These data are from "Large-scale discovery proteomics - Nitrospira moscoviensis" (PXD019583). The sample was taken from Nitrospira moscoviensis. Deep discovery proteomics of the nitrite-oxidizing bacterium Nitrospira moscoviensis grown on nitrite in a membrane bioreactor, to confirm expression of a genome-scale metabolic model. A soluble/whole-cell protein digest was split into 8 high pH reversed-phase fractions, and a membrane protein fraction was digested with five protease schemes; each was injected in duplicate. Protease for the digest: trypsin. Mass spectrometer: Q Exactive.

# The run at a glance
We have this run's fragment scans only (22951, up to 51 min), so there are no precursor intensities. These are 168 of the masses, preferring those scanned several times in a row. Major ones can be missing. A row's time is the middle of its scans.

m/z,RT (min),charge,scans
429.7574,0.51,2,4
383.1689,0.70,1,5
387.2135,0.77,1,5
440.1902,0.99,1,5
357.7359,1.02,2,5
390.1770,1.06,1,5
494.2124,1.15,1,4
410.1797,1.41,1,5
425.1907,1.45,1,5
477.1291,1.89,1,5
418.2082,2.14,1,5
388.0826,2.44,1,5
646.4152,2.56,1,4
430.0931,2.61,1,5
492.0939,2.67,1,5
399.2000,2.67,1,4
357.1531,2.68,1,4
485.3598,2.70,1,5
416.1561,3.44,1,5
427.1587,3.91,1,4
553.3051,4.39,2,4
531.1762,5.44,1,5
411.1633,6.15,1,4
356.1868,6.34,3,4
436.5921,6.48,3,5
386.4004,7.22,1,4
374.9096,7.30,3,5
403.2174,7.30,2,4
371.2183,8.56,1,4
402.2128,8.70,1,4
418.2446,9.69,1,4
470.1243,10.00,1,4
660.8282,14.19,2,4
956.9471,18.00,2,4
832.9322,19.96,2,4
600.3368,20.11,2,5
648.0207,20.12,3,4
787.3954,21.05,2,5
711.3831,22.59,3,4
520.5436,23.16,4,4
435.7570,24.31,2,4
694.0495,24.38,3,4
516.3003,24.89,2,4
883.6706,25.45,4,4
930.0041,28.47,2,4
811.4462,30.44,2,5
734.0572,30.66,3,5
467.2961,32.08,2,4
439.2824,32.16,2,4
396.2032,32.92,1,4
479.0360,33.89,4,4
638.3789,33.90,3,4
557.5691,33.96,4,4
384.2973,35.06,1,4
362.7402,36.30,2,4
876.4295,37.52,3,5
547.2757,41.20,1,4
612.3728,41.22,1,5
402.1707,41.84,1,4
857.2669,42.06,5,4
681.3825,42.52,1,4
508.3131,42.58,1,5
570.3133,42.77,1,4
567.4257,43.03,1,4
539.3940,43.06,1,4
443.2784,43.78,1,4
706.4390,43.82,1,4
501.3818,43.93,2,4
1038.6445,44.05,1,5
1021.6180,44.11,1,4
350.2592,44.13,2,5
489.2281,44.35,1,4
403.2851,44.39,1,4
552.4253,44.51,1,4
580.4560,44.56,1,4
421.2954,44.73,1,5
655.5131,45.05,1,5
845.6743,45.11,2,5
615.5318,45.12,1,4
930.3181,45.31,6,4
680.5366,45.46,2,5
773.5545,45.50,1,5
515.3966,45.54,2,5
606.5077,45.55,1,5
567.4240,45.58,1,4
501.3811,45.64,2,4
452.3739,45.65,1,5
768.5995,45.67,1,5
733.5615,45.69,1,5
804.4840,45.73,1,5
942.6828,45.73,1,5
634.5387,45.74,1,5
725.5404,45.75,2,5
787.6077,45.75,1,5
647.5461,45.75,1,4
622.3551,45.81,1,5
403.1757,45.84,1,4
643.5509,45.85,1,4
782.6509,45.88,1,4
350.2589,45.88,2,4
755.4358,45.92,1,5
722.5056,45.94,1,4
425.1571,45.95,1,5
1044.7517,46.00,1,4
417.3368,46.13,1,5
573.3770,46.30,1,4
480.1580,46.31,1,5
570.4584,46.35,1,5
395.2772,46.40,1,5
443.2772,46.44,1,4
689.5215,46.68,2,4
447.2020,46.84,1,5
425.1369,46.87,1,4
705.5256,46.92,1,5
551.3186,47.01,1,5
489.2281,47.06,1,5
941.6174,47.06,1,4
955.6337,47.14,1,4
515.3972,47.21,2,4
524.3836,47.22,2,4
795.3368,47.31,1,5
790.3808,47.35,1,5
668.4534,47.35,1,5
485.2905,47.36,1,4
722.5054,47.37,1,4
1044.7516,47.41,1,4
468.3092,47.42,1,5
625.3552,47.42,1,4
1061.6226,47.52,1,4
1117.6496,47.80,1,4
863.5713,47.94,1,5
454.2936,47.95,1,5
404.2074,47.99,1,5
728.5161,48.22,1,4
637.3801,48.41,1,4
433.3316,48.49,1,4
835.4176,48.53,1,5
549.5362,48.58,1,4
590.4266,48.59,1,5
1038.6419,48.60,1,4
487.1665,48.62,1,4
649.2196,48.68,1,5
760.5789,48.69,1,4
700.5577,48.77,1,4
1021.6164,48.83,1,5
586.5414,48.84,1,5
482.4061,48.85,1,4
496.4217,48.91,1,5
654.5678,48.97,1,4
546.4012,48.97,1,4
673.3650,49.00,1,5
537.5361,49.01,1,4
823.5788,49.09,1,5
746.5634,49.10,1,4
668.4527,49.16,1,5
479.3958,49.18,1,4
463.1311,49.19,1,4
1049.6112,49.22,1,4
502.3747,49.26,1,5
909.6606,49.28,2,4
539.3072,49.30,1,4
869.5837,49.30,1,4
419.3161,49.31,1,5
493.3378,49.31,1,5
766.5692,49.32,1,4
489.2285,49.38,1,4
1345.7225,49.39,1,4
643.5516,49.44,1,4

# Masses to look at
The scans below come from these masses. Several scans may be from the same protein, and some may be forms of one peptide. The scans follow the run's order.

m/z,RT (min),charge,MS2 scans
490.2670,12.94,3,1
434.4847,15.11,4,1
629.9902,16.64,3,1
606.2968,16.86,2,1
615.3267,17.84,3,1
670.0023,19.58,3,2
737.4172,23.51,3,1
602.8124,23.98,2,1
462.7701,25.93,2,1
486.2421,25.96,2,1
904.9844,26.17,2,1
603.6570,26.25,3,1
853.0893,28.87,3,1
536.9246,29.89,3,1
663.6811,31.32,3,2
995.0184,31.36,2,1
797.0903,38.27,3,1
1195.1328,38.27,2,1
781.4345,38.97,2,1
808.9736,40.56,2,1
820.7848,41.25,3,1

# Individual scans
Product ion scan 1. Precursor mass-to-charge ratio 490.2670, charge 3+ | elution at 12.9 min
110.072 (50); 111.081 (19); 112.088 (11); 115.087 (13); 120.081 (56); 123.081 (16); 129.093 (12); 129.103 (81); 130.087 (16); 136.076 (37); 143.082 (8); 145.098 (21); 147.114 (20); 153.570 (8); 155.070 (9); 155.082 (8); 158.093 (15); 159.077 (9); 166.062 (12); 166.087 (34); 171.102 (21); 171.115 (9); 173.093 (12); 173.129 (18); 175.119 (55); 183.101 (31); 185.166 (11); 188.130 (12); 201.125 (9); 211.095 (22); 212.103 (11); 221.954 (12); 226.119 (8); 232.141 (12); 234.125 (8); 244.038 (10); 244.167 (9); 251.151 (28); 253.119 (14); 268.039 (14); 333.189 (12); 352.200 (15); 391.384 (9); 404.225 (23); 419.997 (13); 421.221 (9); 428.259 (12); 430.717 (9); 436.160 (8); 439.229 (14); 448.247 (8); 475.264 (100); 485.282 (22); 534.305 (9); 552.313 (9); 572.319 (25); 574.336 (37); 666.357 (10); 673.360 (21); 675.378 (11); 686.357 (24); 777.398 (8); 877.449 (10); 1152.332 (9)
Ranking:
1. LHTSLNQTVAATGR, probability 0.99
Protein: DNA polymerase I (polA, A0A0K2GIU7)
Marked peaks:
* 110.072 = imm H
* 112.088 = imm R-NH3
* 158.093 = y1-NH3+
* 175.119 = y1+
* 232.141 = y2+
* 251.151 = b2+
* 333.189 = y3+
* 352.200 = b3+
* 404.225 = y4+
* 421.221 = b4-H2O+
* 439.229 = b4+
* 475.264 = y5+
* 534.305 = b5-H2O+
* 552.313 = b5+
* 574.336 = y6+
* 666.357 = b6+
* 675.378 = y7+
* 777.398 = b7-NH3+
* 877.449 = b8-H2O+

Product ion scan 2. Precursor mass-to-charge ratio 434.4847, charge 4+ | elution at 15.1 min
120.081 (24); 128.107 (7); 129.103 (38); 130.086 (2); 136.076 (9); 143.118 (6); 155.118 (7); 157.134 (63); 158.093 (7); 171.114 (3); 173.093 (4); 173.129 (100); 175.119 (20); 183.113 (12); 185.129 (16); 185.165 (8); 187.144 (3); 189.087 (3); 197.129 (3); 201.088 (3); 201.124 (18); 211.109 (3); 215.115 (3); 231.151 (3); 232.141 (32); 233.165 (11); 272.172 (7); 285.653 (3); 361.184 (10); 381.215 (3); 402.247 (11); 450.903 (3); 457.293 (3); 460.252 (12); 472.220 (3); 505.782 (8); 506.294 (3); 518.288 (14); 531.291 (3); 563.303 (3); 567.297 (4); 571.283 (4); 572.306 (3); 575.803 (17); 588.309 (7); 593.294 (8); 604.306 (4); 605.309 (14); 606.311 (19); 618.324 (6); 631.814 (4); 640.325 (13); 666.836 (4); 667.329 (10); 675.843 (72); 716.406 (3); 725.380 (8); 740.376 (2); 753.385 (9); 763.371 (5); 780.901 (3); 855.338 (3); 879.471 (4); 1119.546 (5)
Ranking:
1. ALTVAEDRYKQVEGR, probability 0.99
Protein: Putative Outer membrane efflux protein (NITMOv2_4293, A0A0K2GI97)
Marked peaks:
* 136.076 = imm Y
* 143.118 = int. VA-CO
* 157.134 = a2+
* 158.093 = y1-NH3+
* 171.114 = int. VA
* 173.093 = int. AE-CO
* 173.129 = int. TV-CO
* 175.119 = y1+
* 183.113 = int. TV-H2O
* 185.129 = b2+
* 201.088 = int. AE
* 201.124 = int. TV
* 215.115 = y2-NH3+
* 232.141 = y2+
* 285.653 = y5-H2O++
* 361.184 = y3+
* 450.903 = y11+++
* 460.252 = y4+
* 472.220 = int. AEDR
* 518.288 = y8++
* 571.283 = y5-NH3+
* 575.803 = y9++
* 588.309 = y5+
* 631.814 = y10-NH3++
* 640.325 = y10++
* 666.836 = y11-H2O++
* 667.329 = y11-NH3++
* 675.843 = y11++
* 716.406 = y6+
* 725.380 = y12++
* 780.901 = b14++
* 879.471 = y7+

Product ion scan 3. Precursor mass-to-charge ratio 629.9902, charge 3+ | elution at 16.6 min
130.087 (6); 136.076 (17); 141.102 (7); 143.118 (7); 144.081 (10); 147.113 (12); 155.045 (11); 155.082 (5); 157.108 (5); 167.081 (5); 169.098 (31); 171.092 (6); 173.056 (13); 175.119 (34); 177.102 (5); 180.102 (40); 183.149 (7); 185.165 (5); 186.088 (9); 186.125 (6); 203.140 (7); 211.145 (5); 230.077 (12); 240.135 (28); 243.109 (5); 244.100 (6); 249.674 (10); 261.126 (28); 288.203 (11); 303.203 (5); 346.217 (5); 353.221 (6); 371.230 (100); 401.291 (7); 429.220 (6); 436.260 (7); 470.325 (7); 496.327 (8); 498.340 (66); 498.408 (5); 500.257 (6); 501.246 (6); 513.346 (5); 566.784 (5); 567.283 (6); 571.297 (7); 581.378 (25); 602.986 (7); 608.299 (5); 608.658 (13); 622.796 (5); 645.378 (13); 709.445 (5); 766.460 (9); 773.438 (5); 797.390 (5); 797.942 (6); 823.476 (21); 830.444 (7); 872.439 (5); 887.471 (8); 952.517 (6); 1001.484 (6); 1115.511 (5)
Ranking:
1. (fo)-SGGGKRPGFEGGQM(ox)PLIR, probability 0.85
Protein: Large ribosomal subunit protein uL15 (rplO, A0A0K2G9M5)
Marked peaks:
* 155.045 = b2-H2O+
* 157.108 = y1-H2O+
* 173.056 = b2+
* 175.119 = y1+
* 230.077 = b3+
* 243.109 = int. GGQ
* 249.674 = y4++
* 288.203 = y2+
* 401.291 = y3+
* 498.340 = y4+
* 500.257 = y9-NH3++
* 501.246 = b10++
* 571.297 = b6+
* 581.378 = y5-CH4SO+
* 608.658 = precursor-CH4SO+++
* 645.378 = y5+
* 766.460 = y7-CH4SO+
* 773.438 = y6+
* 823.476 = y8-CH4SO+
* 830.444 = y7+
* 872.439 = b9+
* 887.471 = y8+
* 952.517 = y9-CH4SO+
* 1001.484 = b10+
* 1115.511 = b12+

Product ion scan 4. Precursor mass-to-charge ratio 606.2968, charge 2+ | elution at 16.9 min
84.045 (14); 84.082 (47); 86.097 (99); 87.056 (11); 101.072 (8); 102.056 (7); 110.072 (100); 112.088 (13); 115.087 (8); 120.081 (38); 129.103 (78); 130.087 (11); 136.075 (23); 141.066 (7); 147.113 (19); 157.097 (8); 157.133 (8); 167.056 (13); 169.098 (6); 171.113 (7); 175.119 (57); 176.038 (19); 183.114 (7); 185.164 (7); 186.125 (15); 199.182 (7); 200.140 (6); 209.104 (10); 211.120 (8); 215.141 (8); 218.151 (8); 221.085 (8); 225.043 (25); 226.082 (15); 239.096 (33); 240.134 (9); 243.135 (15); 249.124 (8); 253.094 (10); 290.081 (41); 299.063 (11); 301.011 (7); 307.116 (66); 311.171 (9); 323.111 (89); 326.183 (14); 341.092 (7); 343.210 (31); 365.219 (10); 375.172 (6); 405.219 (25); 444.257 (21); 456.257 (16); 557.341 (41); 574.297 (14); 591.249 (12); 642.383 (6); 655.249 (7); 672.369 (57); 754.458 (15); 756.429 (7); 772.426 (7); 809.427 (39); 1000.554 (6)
Ranking:
1. (fo)-M(ox)NLHDLTPAR, probability 0.90
Protein: Large ribosomal subunit protein uL15 (rplO, A0A0K2G9M5)
Marked peaks:
* 86.097 = imm L/I
* 87.056 = imm N
* 110.072 = imm H
* 112.088 = imm R-NH3
* 169.098 = int. PA
* 175.119 = y1+
* 176.038 = b1+
* 215.141 = int. LT
* 226.082 = b2-CH4SO+
* 253.094 = int. HD
* 290.081 = b2+
* 326.183 = y3-NH3+
* 343.210 = y3+
* 375.172 = a3+
* 405.219 = y7++
* 444.257 = y4+
* 557.341 = y5+
* 574.297 = precursor-CH4SO++
* 591.249 = b5-CH4SO+
* 655.249 = b5+
* 672.369 = y6+
* 809.427 = y7+

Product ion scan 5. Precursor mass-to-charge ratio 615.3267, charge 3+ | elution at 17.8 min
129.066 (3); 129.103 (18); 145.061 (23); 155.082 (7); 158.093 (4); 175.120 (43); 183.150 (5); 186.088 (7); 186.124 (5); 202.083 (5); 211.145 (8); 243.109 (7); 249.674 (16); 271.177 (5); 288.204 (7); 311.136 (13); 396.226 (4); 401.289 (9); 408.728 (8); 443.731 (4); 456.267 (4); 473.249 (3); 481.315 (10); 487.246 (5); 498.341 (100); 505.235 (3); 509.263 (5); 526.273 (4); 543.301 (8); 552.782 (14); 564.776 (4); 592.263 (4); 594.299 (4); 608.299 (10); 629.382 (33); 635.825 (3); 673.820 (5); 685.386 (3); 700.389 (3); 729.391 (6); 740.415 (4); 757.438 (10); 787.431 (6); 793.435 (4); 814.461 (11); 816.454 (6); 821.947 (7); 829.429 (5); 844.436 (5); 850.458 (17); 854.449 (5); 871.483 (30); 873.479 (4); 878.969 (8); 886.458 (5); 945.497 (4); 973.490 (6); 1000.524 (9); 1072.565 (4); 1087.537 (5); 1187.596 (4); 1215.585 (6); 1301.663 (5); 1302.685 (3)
Compared with scan 3, the neutral mass is about 43.99 Da lighter. Recurring here: scan 3's y1+, y2+, y3+, y4+ and y4++.
Ranking:
1. SGGGKRPGFEGGQMPLIR, probability 0.99
Protein: Large ribosomal subunit protein uL15 (rplO, A0A0K2G9M5)
Marked peaks:
* 145.061 = b2+
* 155.082 = int. PG
* 158.093 = y1-NH3+
* 175.120 = y1+
* 183.150 = int. PL-CO
* 186.088 = int. GQ
* 186.124 = int. GK
* 202.083 = b3+
* 211.145 = int. PL
* 243.109 = int. GGQ
* 249.674 = y4++
* 271.177 = y2-NH3+
* 288.204 = y2+
* 401.289 = y3+
* 481.315 = y4-NH3+
* 487.246 = b10++
* 498.341 = y4+
* 526.273 = b6-NH3+
* 543.301 = b6+
* 594.299 = y11-NH3++
* 608.299 = b13++
* 629.382 = y5+
* 673.820 = b14++
* 729.391 = y13++
* 740.415 = y6-NH3+
* 757.438 = y6+
* 793.435 = y14++
* 814.461 = y7+
* 816.454 = a9+
* 821.947 = y15++
* 844.436 = b9+
* 850.458 = y16++
* 854.449 = y8-NH3+
* 871.483 = y8+
* 878.969 = y17++
* 945.497 = a10+
* 973.490 = b10+
* 1000.524 = y9+
* 1087.537 = b12+
* 1187.596 = y11-NH3+
* 1215.585 = b13+
* 1301.663 = y12+

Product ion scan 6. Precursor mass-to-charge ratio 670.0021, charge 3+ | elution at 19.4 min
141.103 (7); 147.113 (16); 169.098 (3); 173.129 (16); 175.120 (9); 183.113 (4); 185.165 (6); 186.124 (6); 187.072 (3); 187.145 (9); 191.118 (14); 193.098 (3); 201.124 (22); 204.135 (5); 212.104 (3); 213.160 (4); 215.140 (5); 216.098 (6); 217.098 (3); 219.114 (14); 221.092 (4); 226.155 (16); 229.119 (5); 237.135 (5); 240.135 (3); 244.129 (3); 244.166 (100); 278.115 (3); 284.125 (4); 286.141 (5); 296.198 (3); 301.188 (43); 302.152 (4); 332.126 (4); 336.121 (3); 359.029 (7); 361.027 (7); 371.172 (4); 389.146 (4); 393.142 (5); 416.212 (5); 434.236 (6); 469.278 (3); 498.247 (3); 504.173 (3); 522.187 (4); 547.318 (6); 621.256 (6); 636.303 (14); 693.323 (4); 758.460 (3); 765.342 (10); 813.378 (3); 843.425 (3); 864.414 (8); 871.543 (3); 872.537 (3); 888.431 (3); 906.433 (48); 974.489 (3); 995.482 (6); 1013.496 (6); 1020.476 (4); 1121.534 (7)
Ranking: unassigned

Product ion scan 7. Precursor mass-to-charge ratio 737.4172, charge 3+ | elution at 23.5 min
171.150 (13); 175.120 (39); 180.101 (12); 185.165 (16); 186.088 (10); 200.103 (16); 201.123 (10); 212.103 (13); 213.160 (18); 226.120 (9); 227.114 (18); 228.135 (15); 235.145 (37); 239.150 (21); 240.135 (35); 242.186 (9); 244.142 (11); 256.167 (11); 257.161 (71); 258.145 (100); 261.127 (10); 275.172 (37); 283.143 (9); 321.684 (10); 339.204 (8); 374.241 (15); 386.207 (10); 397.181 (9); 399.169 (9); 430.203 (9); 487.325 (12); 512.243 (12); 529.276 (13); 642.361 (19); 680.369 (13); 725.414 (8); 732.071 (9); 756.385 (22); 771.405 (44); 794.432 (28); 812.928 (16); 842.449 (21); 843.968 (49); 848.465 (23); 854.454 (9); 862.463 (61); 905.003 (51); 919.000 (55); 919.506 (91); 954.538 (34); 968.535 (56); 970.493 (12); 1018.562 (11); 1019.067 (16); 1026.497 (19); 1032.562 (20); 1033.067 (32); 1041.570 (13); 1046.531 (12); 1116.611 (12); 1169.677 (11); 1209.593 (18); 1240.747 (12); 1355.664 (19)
Ranking:
1. SRGEVLEAQAQADRLVLVQK, probability 0.99
Protein: Putative Outer membrane efflux protein (NITMOv2_4293, A0A0K2GI97)
Marked peaks:
* 185.165 = int. VL-CO
* 200.103 = int. AQ
* 213.160 = int. VL
* 227.114 = b2-NH3+
* 228.135 = int. VQ
* 244.142 = b2+
* 257.161 = y2-H2O+
* 258.145 = y2-NH3+
* 275.172 = y2+
* 321.684 = b6++
* 374.241 = y3+
* 386.207 = b7++
* 430.203 = b4+
* 487.325 = y4+
* 512.243 = b5-NH3+
* 529.276 = b5+
* 642.361 = b6+
* 756.385 = b14++
* 771.405 = b7+
* 812.928 = b15++
* 842.449 = b8+
* 862.463 = b16++
* 919.000 = b17++
* 919.506 = b17++ M+1
* 968.535 = b18++
* 970.493 = b9+
* 1032.562 = b19++
* 1033.067 = b19++ M+1
* 1240.747 = y11+
* 1355.664 = b13+

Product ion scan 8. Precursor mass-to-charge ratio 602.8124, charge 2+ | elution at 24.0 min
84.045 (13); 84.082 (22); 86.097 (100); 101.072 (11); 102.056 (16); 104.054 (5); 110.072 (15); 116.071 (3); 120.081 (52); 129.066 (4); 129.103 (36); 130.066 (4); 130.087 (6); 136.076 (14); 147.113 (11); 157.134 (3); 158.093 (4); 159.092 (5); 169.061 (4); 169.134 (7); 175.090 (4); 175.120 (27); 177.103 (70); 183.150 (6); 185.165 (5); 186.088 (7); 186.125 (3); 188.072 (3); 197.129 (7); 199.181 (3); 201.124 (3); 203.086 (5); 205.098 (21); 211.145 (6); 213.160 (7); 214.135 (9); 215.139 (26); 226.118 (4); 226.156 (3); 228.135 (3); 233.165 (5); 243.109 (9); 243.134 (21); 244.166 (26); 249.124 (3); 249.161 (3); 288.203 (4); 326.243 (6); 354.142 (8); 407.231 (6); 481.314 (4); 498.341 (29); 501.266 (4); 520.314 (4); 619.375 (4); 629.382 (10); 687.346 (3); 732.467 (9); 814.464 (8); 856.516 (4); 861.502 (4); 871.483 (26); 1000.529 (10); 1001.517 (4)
Against scan 5, this peptide measures about 639.35 Da lighter. The peaks in common include that scan's y1+, y2+, y4+, y5+, y7+, y8+ and y9+.
Ranking:
1. GFEGGQMPLIR, probability 0.99
Protein: Large ribosomal subunit protein uL15 (rplO, A0A0K2G9M5)
Marked peaks:
* 84.045 = imm E-H2O
* 86.097 = imm L/I
* 101.072 = imm Q
* 102.056 = imm E
* 104.054 = imm M
* 120.081 = imm F
* 158.093 = y1-NH3+
* 175.120 = y1+
* 177.103 = a2+
* 183.150 = int. PL-CO
* 186.088 = int. GQ
* 205.098 = b2+
* 211.145 = int. PL
* 243.109 = int. GGQ
* 288.203 = y2+
* 481.314 = y4-NH3+
* 498.341 = y4+
* 629.382 = y5+
* 814.464 = y7+
* 871.483 = y8+
* 1000.529 = y9+

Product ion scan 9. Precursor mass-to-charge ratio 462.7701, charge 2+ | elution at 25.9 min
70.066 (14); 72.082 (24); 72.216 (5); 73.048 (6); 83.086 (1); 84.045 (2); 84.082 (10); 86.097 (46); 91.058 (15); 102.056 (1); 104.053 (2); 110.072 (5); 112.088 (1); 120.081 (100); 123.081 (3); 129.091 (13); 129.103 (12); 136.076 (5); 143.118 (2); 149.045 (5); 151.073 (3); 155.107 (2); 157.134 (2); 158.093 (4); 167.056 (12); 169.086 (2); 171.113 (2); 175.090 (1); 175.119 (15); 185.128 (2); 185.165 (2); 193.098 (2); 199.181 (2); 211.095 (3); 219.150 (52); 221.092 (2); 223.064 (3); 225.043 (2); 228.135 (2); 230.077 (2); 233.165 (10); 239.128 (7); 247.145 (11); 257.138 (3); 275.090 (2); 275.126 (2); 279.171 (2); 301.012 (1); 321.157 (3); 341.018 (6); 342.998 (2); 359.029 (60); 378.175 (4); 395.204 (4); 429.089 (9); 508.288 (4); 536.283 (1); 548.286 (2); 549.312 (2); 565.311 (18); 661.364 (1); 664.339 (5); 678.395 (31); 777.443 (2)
Ranking:
1. FVLGLGYR, probability 0.99
Protein: Putative Outer membrane efflux protein (NITMOv2_4293, A0A0K2GI97)
Marked peaks:
* 72.082 = imm V
* 86.097 = imm L/I
* 112.088 = imm R-NH3
* 120.081 = imm F
* 136.076 = imm Y
* 143.118 = int. LG-CO
* 158.093 = y1-NH3+
* 171.113 = int. LG
* 175.119 = y1+
* 193.098 = int. GY-CO
* 219.150 = a2+
* 221.092 = int. GY
* 228.135 = int. GLG
* 247.145 = b2+
* 321.157 = y2-NH3+
* 378.175 = y3-NH3+
* 395.204 = y3+
* 508.288 = y4+
* 548.286 = y5-NH3+
* 565.311 = y5+
* 661.364 = y6-NH3+
* 678.395 = y6+

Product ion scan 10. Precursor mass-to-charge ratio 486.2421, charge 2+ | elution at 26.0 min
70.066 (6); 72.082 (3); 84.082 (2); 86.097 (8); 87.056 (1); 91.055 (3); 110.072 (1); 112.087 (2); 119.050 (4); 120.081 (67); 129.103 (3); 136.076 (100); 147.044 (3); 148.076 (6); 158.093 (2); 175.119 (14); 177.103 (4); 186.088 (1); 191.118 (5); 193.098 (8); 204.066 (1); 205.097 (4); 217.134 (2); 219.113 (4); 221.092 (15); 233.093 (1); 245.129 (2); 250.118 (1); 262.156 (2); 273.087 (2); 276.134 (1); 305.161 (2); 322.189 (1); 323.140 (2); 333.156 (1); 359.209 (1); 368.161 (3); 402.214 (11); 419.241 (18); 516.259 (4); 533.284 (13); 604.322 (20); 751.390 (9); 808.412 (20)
Ranking:
1. YGFANPFR, probability 0.99
Protein: Large ribosomal subunit protein uL15 (rplO, A0A0K2G9M5)
Marked peaks:
* 70.066 = imm P
* 87.056 = imm N
* 112.087 = imm R-NH3
* 120.081 = imm F
* 136.076 = imm Y
* 158.093 = y1-NH3+
* 175.119 = y1+
* 177.103 = int. GF-CO
* 186.088 = int. AN
* 191.118 = int. FA-CO
* 193.098 = a2+
* 205.097 = int. GF
* 217.134 = int. PF-CO
* 219.113 = int. FA
* 221.092 = b2+
* 245.129 = int. PF
* 276.134 = int. GFA
* 305.161 = y2-NH3+
* 322.189 = y2+
* 333.156 = int. FAN
* 368.161 = b3+
* 402.214 = y3-NH3+
* 419.241 = y3+
* 516.259 = y4-NH3+
* 533.284 = y4+
* 604.322 = y5+
* 751.390 = y6+
* 808.412 = y7+

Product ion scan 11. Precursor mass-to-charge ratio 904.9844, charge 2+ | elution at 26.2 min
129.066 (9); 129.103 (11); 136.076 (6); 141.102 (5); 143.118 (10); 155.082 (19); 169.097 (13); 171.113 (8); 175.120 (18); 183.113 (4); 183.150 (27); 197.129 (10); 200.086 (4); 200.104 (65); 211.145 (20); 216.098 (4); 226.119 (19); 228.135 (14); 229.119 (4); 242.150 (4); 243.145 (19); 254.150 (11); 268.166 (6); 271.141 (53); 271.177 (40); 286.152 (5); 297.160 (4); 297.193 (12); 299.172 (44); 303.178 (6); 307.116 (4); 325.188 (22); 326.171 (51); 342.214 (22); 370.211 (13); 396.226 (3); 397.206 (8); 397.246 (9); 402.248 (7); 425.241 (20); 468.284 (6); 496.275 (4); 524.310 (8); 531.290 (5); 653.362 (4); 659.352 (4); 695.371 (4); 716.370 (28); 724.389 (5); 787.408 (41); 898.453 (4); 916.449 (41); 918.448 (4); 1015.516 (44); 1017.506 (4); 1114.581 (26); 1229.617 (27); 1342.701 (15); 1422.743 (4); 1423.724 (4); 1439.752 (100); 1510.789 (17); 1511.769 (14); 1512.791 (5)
Ranking:
1. AGAVAPLDVVEAGQEVQR, probability 0.99
Protein: Putative Outer membrane efflux protein (NITMOv2_4293, A0A0K2GI97)
Marked peaks:
* 129.066 = b2+
* 141.102 = int. AP-CO
* 143.118 = int. AV-CO
* 169.097 = int. AP
* 171.113 = int. AV
* 175.120 = y1+
* 183.150 = int. PL-CO
* 200.104 = b3+
* 211.145 = int. PL
* 228.135 = int. VQ
* 229.119 = int. LD
* 242.150 = int. AVA
* 268.166 = int. VAP
* 271.177 = a4+
* 286.152 = y2-NH3+
* 299.172 = b4+
* 303.178 = y2+
* 326.171 = int. PLD
* 342.214 = a5+
* 370.211 = b5+
* 397.206 = int. APLD
* 402.248 = y3+
* 425.241 = int. PLDV
* 524.310 = int. PLDVV
* 531.290 = y4+
* 659.352 = y5+
* 695.371 = b8+
* 716.370 = y6+
* 787.408 = y7+
* 916.449 = y8+
* 1015.516 = y9+
* 1114.581 = y10+
* 1229.617 = y11+
* 1342.701 = y12+
* 1439.752 = y13+
* 1510.789 = y14+

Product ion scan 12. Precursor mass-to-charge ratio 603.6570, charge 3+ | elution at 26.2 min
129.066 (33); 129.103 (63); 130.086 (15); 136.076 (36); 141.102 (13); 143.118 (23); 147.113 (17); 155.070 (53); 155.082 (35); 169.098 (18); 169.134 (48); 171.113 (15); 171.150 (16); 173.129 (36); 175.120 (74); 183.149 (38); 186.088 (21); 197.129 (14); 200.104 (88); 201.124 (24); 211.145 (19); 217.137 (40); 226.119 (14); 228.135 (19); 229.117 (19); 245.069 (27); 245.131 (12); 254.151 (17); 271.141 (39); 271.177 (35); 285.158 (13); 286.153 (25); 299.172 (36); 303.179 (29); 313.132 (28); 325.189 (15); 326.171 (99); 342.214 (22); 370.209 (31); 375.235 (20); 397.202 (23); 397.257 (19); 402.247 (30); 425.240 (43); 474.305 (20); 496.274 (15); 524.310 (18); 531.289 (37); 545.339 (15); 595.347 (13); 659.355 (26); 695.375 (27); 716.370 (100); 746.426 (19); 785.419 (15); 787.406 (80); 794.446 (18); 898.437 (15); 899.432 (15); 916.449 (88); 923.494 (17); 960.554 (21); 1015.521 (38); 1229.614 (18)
Same neutral mass as scan 11, in a different charge state and at about the same time. Shared peaks include that scan's y3+, y4+, y5+, y6+, y7+, y8+, y9+ and y11+.
Ranking:
1. AGAVAPLDVVEAGQEVQR, probability 0.99
Protein: Putative Outer membrane efflux protein (NITMOv2_4293, A0A0K2GI97)
Marked peaks:
* 129.066 = b2+
* 141.102 = int. AP-CO
* 143.118 = int. AV-CO
* 169.098 = int. AP
* 171.113 = int. AV
* 175.120 = y1+
* 183.149 = int. PL-CO
* 186.088 = int. GQ
* 200.104 = b3+
* 201.124 = int. LD-CO
* 211.145 = int. PL
* 228.135 = int. VQ
* 229.117 = int. LD
* 271.177 = a4+
* 286.153 = y2-NH3+
* 299.172 = b4+
* 303.179 = y2+
* 326.171 = int. PLD
* 342.214 = a5+
* 370.209 = b5+
* 402.247 = y3+
* 425.240 = int. PLDV
* 524.310 = int. PLDVV
* 531.289 = y4+
* 659.355 = y5+
* 695.375 = b8+
* 716.370 = y6+
* 787.406 = y7+
* 794.446 = b9+
* 898.437 = y8-H2O+
* 899.432 = y8-NH3+
* 916.449 = y8+
* 1015.521 = y9+
* 1229.614 = y11+

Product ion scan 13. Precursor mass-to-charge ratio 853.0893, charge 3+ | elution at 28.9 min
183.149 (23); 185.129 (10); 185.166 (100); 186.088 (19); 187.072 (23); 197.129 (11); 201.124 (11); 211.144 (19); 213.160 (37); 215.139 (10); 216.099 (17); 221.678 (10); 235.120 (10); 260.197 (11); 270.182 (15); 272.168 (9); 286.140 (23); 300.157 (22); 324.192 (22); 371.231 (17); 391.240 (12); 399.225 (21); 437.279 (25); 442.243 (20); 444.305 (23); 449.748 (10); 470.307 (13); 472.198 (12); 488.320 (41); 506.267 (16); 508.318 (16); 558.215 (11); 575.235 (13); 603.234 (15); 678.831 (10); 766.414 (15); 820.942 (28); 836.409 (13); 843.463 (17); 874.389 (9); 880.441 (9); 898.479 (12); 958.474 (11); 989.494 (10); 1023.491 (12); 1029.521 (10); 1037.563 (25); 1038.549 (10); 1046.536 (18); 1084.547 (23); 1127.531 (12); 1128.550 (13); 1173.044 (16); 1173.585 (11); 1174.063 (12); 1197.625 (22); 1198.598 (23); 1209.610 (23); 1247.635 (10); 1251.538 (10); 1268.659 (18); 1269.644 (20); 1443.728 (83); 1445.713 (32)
Ranking:
1. IVGEIMGNYHPHGDSAIYDTLVR, probability 0.90
Protein: DNA gyrase subunit A (gyrA, A0A0K2G694)
Marked peaks:
* 185.166 = a2+
* 213.160 = b2+
* 270.182 = b3+
* 286.140 = int. VGE
* 300.157 = int. GEI
* 371.231 = a4+
* 399.225 = b4+
* 470.307 = y4-H2O+
* 472.198 = int. GNYH
* 488.320 = y4+
* 766.414 = y6+
* 1023.491 = y18++
* 1037.563 = y9+
* 1173.044 = y21++
* 1209.610 = y11+
* 1443.728 = y13+
Probably co-isolated: VRADKNVNAGFNAATEEYVDMIK (3+), giving y2+ 260.197, y3+ 391.240, b4+ 442.243, y4+ 506.267, y9+ 1127.531

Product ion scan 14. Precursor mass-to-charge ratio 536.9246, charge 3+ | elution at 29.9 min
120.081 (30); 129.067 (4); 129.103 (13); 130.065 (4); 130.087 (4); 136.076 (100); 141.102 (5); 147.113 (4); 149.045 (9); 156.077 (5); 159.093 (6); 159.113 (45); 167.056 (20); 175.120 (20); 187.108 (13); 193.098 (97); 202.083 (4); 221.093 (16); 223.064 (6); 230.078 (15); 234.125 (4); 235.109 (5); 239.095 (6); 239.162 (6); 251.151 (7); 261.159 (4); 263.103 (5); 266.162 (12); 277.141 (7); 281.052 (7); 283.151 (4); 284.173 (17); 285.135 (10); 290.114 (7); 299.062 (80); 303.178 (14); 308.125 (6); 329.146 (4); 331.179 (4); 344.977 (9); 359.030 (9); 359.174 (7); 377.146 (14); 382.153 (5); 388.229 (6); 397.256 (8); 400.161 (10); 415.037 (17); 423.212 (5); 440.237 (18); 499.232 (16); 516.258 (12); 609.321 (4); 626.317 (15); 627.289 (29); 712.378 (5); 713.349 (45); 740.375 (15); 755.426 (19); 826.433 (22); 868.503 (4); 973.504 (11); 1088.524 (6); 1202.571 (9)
Ranking:
1. GYSVNDFLSWHQR, probability 0.99
Protein: GmrSD restriction endonucleases N-terminal domain-containing protein (NITMOv2_1306, A0A0K2GA33)
Marked peaks:
* 120.081 = imm F
* 136.076 = imm Y
* 159.093 = imm W
* 159.113 = int. SV-CO
* 175.120 = y1+
* 187.108 = int. SV
* 193.098 = a2+
* 202.083 = int. ND-CO
* 221.093 = b2+
* 230.078 = int. ND
* 235.109 = int. DF-CO
* 261.159 = int. FL
* 263.103 = int. DF
* 290.114 = b3-H2O+
* 303.178 = y2+
* 308.125 = b3+
* 329.146 = int. VND
* 377.146 = int. NDF
* 423.212 = y3-NH3+
* 440.237 = y3+
* 626.317 = y4+
* 713.349 = y5+
* 826.433 = y6+
* 973.504 = y7+
* 1088.524 = y8+
* 1202.571 = y9+
Probably co-isolated: HFDVQLIGGMILHK (3+), giving y1+ 147.113, y2+ 284.173, b2+ 285.135, y3+ 397.256, b3+ 400.161, b4+ 499.232, b5+ 627.289, b6+ 740.375, y7+ 755.426, y8+ 868.503

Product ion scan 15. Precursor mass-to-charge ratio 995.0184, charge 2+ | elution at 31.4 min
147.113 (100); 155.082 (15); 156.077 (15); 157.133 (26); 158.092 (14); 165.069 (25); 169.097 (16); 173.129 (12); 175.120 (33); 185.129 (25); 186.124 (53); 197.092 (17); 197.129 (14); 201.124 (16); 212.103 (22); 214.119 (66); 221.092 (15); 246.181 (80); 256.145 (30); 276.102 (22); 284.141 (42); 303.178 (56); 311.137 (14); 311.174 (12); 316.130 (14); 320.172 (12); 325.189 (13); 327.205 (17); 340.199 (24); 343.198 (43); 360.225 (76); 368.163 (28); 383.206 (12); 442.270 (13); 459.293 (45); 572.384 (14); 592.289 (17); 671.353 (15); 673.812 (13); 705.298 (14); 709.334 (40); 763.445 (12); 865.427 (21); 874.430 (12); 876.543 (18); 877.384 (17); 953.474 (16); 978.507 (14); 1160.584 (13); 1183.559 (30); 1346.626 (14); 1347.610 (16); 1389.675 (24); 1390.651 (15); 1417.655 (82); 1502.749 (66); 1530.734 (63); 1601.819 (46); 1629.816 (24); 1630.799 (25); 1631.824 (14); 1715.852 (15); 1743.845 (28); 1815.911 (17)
Ranking:
1. YGFANPFRTEYAIVNVK, probability 0.99
Protein: Large ribosomal subunit protein uL15 (rplO, A0A0K2G9M5)
Marked peaks:
* 147.113 = y1+
* 157.133 = int. AI-CO
* 185.129 = int. AI
* 186.124 = int. VN-CO
* 212.103 = int. NP
* 214.119 = int. VN
* 221.092 = b2+
* 246.181 = y2+
* 327.205 = int. IVN
* 343.198 = y3-NH3+
* 360.225 = y3+
* 368.163 = b3+
* 442.270 = y4-NH3+
* 459.293 = y4+
* 572.384 = y5+
* 592.289 = b10++
* 673.812 = b11++
* 709.334 = b12++
* 953.474 = b8+
* 1183.559 = b10+
* 1346.626 = b11+
* 1417.655 = b12+
* 1502.749 = a13+
* 1530.734 = b13+
* 1601.819 = a14+
* 1629.816 = b14+
* 1715.852 = a15+
* 1743.845 = b15+

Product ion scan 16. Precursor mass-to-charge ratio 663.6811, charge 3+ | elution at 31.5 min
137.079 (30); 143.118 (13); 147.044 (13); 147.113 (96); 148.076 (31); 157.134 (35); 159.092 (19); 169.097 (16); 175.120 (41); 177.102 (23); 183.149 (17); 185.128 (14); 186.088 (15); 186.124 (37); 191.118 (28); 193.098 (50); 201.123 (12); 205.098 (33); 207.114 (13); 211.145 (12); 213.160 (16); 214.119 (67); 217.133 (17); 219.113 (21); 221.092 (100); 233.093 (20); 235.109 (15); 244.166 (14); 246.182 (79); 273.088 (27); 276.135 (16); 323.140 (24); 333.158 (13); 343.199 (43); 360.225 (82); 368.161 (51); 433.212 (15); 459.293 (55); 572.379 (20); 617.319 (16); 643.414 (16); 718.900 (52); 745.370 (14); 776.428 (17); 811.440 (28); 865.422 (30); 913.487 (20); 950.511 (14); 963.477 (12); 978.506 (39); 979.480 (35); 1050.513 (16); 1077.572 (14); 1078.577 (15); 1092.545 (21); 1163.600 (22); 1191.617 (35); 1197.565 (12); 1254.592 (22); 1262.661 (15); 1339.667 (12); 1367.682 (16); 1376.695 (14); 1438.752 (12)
The same neutral mass as scan 15, at another charge and at about the same time. Shared peaks include scan 15's b2+, b3+, y1+, y2+, y3+, y4+ and y5+.
Ranking:
1. YGFANPFRTEYAIVNVK, probability 0.99
Protein: Large ribosomal subunit protein uL15 (rplO, A0A0K2G9M5)
Marked peaks:
* 147.113 = y1+
* 193.098 = a2+
* 221.092 = b2+
* 246.182 = y2+
* 276.135 = int. GFA
* 333.158 = int. FAN
* 343.199 = y3-NH3+
* 360.225 = y3+
* 368.161 = b3+
* 459.293 = y4+
* 572.379 = y5+
* 643.414 = y6+
* 718.900 = y12++
* 811.440 = y14++
* 913.487 = y16++

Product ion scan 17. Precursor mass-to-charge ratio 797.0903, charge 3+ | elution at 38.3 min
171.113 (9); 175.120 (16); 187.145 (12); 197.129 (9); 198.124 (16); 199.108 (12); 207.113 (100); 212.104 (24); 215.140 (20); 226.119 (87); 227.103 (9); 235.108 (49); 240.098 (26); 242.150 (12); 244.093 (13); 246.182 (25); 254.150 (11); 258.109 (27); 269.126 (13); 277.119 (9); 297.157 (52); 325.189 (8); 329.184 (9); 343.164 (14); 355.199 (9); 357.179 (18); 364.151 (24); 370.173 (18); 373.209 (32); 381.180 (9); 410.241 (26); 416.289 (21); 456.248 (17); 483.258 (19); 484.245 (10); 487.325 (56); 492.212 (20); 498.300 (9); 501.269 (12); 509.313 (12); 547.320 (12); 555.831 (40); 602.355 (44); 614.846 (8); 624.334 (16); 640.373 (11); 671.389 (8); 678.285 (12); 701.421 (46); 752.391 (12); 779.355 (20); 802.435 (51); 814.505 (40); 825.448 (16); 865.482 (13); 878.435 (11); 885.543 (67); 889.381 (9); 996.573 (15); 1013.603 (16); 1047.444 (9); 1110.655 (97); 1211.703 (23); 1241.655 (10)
Ranking:
1. SFEQWTGAGTITPQALVDAGLVK, probability 0.99
Protein: Large ribosomal subunit protein uL15 (rplO, A0A0K2G9M5)
Marked peaks:
* 171.113 = int. GL
* 187.145 = int. TI-CO
* 197.129 = int. TI-H2O
* 198.124 = int. PQ-CO
* 199.108 = int. TP
* 207.113 = a2+
* 215.140 = int. TI
* 226.119 = int. PQ
* 235.108 = b2+
* 240.098 = int. EQ-H2O
* 242.150 = int. AGL
* 244.093 = int. DAG
* 246.182 = y2+
* 258.109 = int. EQ
* 277.119 = int. FE
* 297.157 = int. PQA
* 343.164 = int. VDAG
* 357.179 = int. DAGL
* 364.151 = b3+
* 373.209 = int. GTIT
* 410.241 = int. PQAL
* 416.289 = y4+
* 487.325 = y5+
* 492.212 = b4+
* 498.300 = y10-H2O++
* 509.313 = int. PQALV
* 547.320 = y11-NH3++
* 555.831 = y11++
* 602.355 = y6+
* 624.334 = int. PQALVD
* 678.285 = b5+
* 701.421 = y7+
* 814.505 = y8+
* 885.543 = y9+
* 889.381 = b8-H2O+
* 996.573 = y10-NH3+
* 1013.603 = y10+
* 1110.655 = y11+
* 1211.703 = y12+

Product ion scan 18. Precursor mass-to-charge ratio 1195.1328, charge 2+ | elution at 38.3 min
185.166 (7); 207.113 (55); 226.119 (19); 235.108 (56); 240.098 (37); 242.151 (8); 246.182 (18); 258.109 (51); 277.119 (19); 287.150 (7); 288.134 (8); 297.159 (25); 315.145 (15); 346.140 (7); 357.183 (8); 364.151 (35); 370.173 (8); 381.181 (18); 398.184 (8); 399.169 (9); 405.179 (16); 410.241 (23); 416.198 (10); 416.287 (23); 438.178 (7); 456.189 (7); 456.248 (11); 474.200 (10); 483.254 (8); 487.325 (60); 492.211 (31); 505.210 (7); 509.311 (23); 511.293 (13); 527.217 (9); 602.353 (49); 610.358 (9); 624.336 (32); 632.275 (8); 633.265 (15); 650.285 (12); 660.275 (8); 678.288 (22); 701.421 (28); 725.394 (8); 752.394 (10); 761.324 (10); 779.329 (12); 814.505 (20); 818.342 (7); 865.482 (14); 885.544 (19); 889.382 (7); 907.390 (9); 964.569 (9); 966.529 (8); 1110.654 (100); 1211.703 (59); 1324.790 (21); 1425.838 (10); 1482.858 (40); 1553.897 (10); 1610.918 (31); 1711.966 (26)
The same neutral mass as scan 17, at another charge and at about the same time. Shared peaks include scan 17's y4+, y5+, y6+, y7+, y8+, y9+, y11+ and y12+.
Ranking:
1. SFEQWTGAGTITPQALVDAGLVK, probability 0.99
Protein: Large ribosomal subunit protein uL15 (rplO, A0A0K2G9M5)
Marked peaks:
* 207.113 = a2+
* 226.119 = int. PQ
* 235.108 = b2+
* 240.098 = int. EQ-H2O
* 242.151 = int. AGL
* 246.182 = y2+
* 258.109 = int. EQ
* 277.119 = int. FE
* 287.150 = int. QW-CO
* 288.134 = int. WT
* 297.159 = int. PQA
* 315.145 = int. QW
* 346.140 = b3-H2O+
* 364.151 = b3+
* 405.179 = int. FEQ
* 410.241 = int. PQAL
* 416.287 = y4+
* 474.200 = b4-H2O+
* 487.325 = y5+
* 492.211 = b4+
* 509.311 = int. PQALV
* 602.353 = y6+
* 624.336 = int. PQALVD
* 660.275 = b5-H2O+
* 678.288 = b5+
* 701.421 = y7+
* 761.324 = b6-H2O+
* 814.505 = y8+
* 818.342 = b7-H2O+
* 885.544 = y9+
* 889.382 = b8-H2O+
* 907.390 = b8+
* 1110.654 = y11+
* 1211.703 = y12+
* 1324.790 = y13+
* 1425.838 = y14+
* 1482.858 = y15+
* 1553.897 = y16+
* 1610.918 = y17+
* 1711.966 = y18+

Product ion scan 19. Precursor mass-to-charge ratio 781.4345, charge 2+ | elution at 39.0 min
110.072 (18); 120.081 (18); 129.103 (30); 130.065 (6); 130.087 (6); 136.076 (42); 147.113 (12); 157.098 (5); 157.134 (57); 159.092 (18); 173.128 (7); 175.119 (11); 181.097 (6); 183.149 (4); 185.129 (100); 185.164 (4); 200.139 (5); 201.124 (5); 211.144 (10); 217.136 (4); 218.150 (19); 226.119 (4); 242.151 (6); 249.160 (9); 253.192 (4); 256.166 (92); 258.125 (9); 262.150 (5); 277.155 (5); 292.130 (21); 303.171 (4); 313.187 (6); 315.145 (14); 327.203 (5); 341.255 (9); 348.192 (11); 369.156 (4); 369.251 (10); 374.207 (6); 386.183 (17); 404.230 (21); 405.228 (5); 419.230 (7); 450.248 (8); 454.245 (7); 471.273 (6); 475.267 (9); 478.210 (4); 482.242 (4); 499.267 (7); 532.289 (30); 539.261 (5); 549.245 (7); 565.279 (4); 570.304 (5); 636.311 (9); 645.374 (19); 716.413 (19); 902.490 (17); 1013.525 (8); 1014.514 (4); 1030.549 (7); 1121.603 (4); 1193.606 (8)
Ranking:
1. ALALYQWAIGAWAK, probability 0.99
Protein: Putative Outer membrane efflux protein (NITMOv2_4293, A0A0K2GI97)
Marked peaks:
* 129.103 = y1-H2O+
* 130.087 = y1-NH3+
* 136.076 = imm Y
* 147.113 = y1+
* 157.134 = a2+
* 159.092 = imm W
* 185.129 = b2+
* 200.139 = y2-H2O+
* 201.124 = y2-NH3+
* 218.150 = y2+
* 242.151 = int. AIG
* 249.160 = int. LY-CO
* 256.166 = b3+
* 258.125 = int. WA
* 277.155 = int. LY
* 292.130 = int. YQ
* 313.187 = int. AIGA
* 315.145 = int. QW
* 341.255 = a4+
* 348.192 = int. ALY
* 369.251 = b4+
* 386.183 = int. QWA
* 404.230 = y3+
* 475.267 = y4+
* 478.210 = int. YQW
* 499.267 = int. QWAI
* 532.289 = y5+
* 549.245 = int. YQWA
* 645.374 = y6+
* 716.413 = y7+
* 902.490 = y8+
* 1013.525 = y9-NH3+
* 1030.549 = y9+
* 1193.606 = y10+

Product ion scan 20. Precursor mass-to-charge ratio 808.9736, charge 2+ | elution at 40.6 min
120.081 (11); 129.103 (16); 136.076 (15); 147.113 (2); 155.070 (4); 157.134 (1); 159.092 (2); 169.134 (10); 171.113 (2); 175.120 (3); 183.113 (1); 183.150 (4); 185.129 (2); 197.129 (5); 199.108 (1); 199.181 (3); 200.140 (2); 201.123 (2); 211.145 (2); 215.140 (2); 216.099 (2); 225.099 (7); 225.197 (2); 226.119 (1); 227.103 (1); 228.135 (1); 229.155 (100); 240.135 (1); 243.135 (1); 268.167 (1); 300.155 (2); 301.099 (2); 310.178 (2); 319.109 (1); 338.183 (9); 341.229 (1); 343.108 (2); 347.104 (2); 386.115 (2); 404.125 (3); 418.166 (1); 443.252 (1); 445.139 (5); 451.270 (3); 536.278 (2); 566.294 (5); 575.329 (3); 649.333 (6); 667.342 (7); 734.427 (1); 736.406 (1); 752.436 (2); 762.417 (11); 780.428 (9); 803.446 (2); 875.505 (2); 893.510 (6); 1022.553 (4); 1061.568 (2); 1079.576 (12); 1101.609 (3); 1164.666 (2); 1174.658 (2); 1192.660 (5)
Ranking:
1. SHLLDTILEGLPVPL, probability 0.99
Protein: GmrSD restriction endonucleases N-terminal domain-containing protein (NITMOv2_1306, A0A0K2GA33)
Marked peaks:
* 169.134 = int. PV-CO
* 171.113 = int. GL
* 197.129 = int. PV
* 211.145 = y2-H2O+
* 215.140 = int. TI
* 225.099 = b2+
* 229.155 = y2+
* 243.135 = int. LE
* 268.167 = int. GLP
* 300.155 = int. LEG
* 338.183 = b3+
* 443.252 = int. LLDT
* 451.270 = b4+
* 566.294 = b5+
* 649.333 = b6-H2O+
* 667.342 = b6+
* 752.436 = a7+
* 762.417 = b7-H2O+
* 780.428 = b7+
* 875.505 = b8-H2O+
* 893.510 = b8+
* 1022.553 = b9+
* 1061.568 = b10-H2O+
* 1079.576 = b10+
* 1164.666 = a11+
* 1174.658 = b11-H2O+
* 1192.660 = b11+

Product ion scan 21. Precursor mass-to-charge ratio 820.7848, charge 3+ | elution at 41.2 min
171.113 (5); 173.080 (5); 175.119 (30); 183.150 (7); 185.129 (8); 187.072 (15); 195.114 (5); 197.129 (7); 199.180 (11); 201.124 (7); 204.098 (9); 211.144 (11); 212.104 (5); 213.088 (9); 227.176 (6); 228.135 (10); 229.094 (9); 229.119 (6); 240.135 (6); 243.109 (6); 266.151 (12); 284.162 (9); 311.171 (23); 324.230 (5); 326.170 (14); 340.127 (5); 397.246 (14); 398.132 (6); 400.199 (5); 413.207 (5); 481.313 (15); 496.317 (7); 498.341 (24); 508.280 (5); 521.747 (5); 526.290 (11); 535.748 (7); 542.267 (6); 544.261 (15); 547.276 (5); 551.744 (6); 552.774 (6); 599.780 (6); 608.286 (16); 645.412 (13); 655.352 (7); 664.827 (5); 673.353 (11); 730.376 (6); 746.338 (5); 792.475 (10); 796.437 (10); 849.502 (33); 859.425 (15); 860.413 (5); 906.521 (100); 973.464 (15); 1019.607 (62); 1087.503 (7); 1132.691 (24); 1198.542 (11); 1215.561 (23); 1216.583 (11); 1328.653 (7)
Ranking:
1. IPDLSFGENNQLILGGFFPLLR, probability 0.95
2. PIDLSFGENNQLILGGFFPLLR, probability 0.05
Two adjacent residues could be the other way round.
Protein: Putative Outer membrane efflux protein (NITMOv2_4293, A0A0K2GI97)
Marked peaks (top candidate):
* 171.113 = int. LG
* 175.119 = y1+
* 183.150 = a2+
* 187.072 = int. GE
* 199.180 = int. LI-CO
* 201.124 = int. LS
* 211.144 = b2+
* 213.088 = int. PD
* 227.176 = int. LI
* 228.135 = int. LGG
* 229.094 = int. NN
* 229.119 = int. DL
* 243.109 = int. NQ
* 324.230 = int. PLL
* 326.170 = b3+
* 413.207 = int. PDLS
* 481.313 = y4-NH3+
* 498.341 = y4+
* 508.280 = b5-H2O+
* 526.290 = b5+
* 645.412 = y5+
* 655.352 = b6-H2O+
* 673.353 = b6+
* 730.376 = b7+
* 792.475 = y6+
* 849.502 = y7+
* 859.425 = b8+
* 906.521 = y8+
* 973.464 = b9+
* 1019.607 = y9+
* 1087.503 = b10+
* 1132.691 = y10+
* 1198.542 = b11-NH3+
* 1215.561 = b11+
* 1328.653 = b12+

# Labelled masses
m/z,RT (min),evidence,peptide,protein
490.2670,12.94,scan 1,LHTSLNQTVAATGR,polA
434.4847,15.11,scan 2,ALTVAEDRYKQVEGR,Putative Outer membrane efflux protein (A0A0K2GI97)
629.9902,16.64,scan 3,(fo)-SGGGKRPGFEGGQM(ox)PLIR,rplO
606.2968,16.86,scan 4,(fo)-M(ox)NLHDLTPAR,rplO
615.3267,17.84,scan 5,SGGGKRPGFEGGQMPLIR,rplO
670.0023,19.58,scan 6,unassigned,-
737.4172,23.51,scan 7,SRGEVLEAQAQADRLVLVQK,Putative Outer membrane efflux protein (A0A0K2GI97)
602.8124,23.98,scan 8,GFEGGQMPLIR,rplO
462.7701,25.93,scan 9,FVLGLGYR,Putative Outer membrane efflux protein (A0A0K2GI97)
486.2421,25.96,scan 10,YGFANPFR,rplO
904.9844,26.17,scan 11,AGAVAPLDVVEAGQEVQR,Putative Outer membrane efflux protein (A0A0K2GI97)
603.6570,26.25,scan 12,AGAVAPLDVVEAGQEVQR,Putative Outer membrane efflux protein (A0A0K2GI97)
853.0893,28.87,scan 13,IVGEIMGNYHPHGDSAIYDTLVR,gyrA
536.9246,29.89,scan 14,GYSVNDFLSWHQR,GmrSD restriction endonucleases N-terminal domain-containing protein (A0A0K2GA33)
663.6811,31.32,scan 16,YGFANPFRTEYAIVNVK,rplO
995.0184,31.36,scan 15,YGFANPFRTEYAIVNVK,rplO
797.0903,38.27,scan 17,SFEQWTGAGTITPQALVDAGLVK,rplO
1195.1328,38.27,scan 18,SFEQWTGAGTITPQALVDAGLVK,rplO
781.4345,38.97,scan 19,ALALYQWAIGAWAK,Putative Outer membrane efflux protein (A0A0K2GI97)
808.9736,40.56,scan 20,SHLLDTILEGLPVPL,GmrSD restriction endonucleases N-terminal domain-containing protein (A0A0K2GA33)
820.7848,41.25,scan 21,IPDLSFGENNQLILGGFFPLLR,Putative Outer membrane efflux protein (A0A0K2GI97)

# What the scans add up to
- Scans 2, 7, 9, 11, 12, 19 and 21: 6 peptides of Putative Outer membrane efflux protein (NITMOv2_4293, A0A0K2GI97). These scans cover residues 131-152, 208-222, 225-242, 346-353, 367-386 and 465-478 of its 492 residues.
- Scans 3, 4, 5, 8, 10, 15, 16, 17 and 18: 6 peptides of Large ribosomal subunit protein uL15 (rplO, A0A0K2G9M5). These scans cover residues 1-10, 42-59 and 64-103 of its 149 residues.
- Scans 14 and 20: 2 peptides of GmrSD restriction endonucleases N-terminal domain-containing protein (NITMOv2_1306, A0A0K2GA33). These scans cover residues 8-20 and 41-55 of its 352 residues.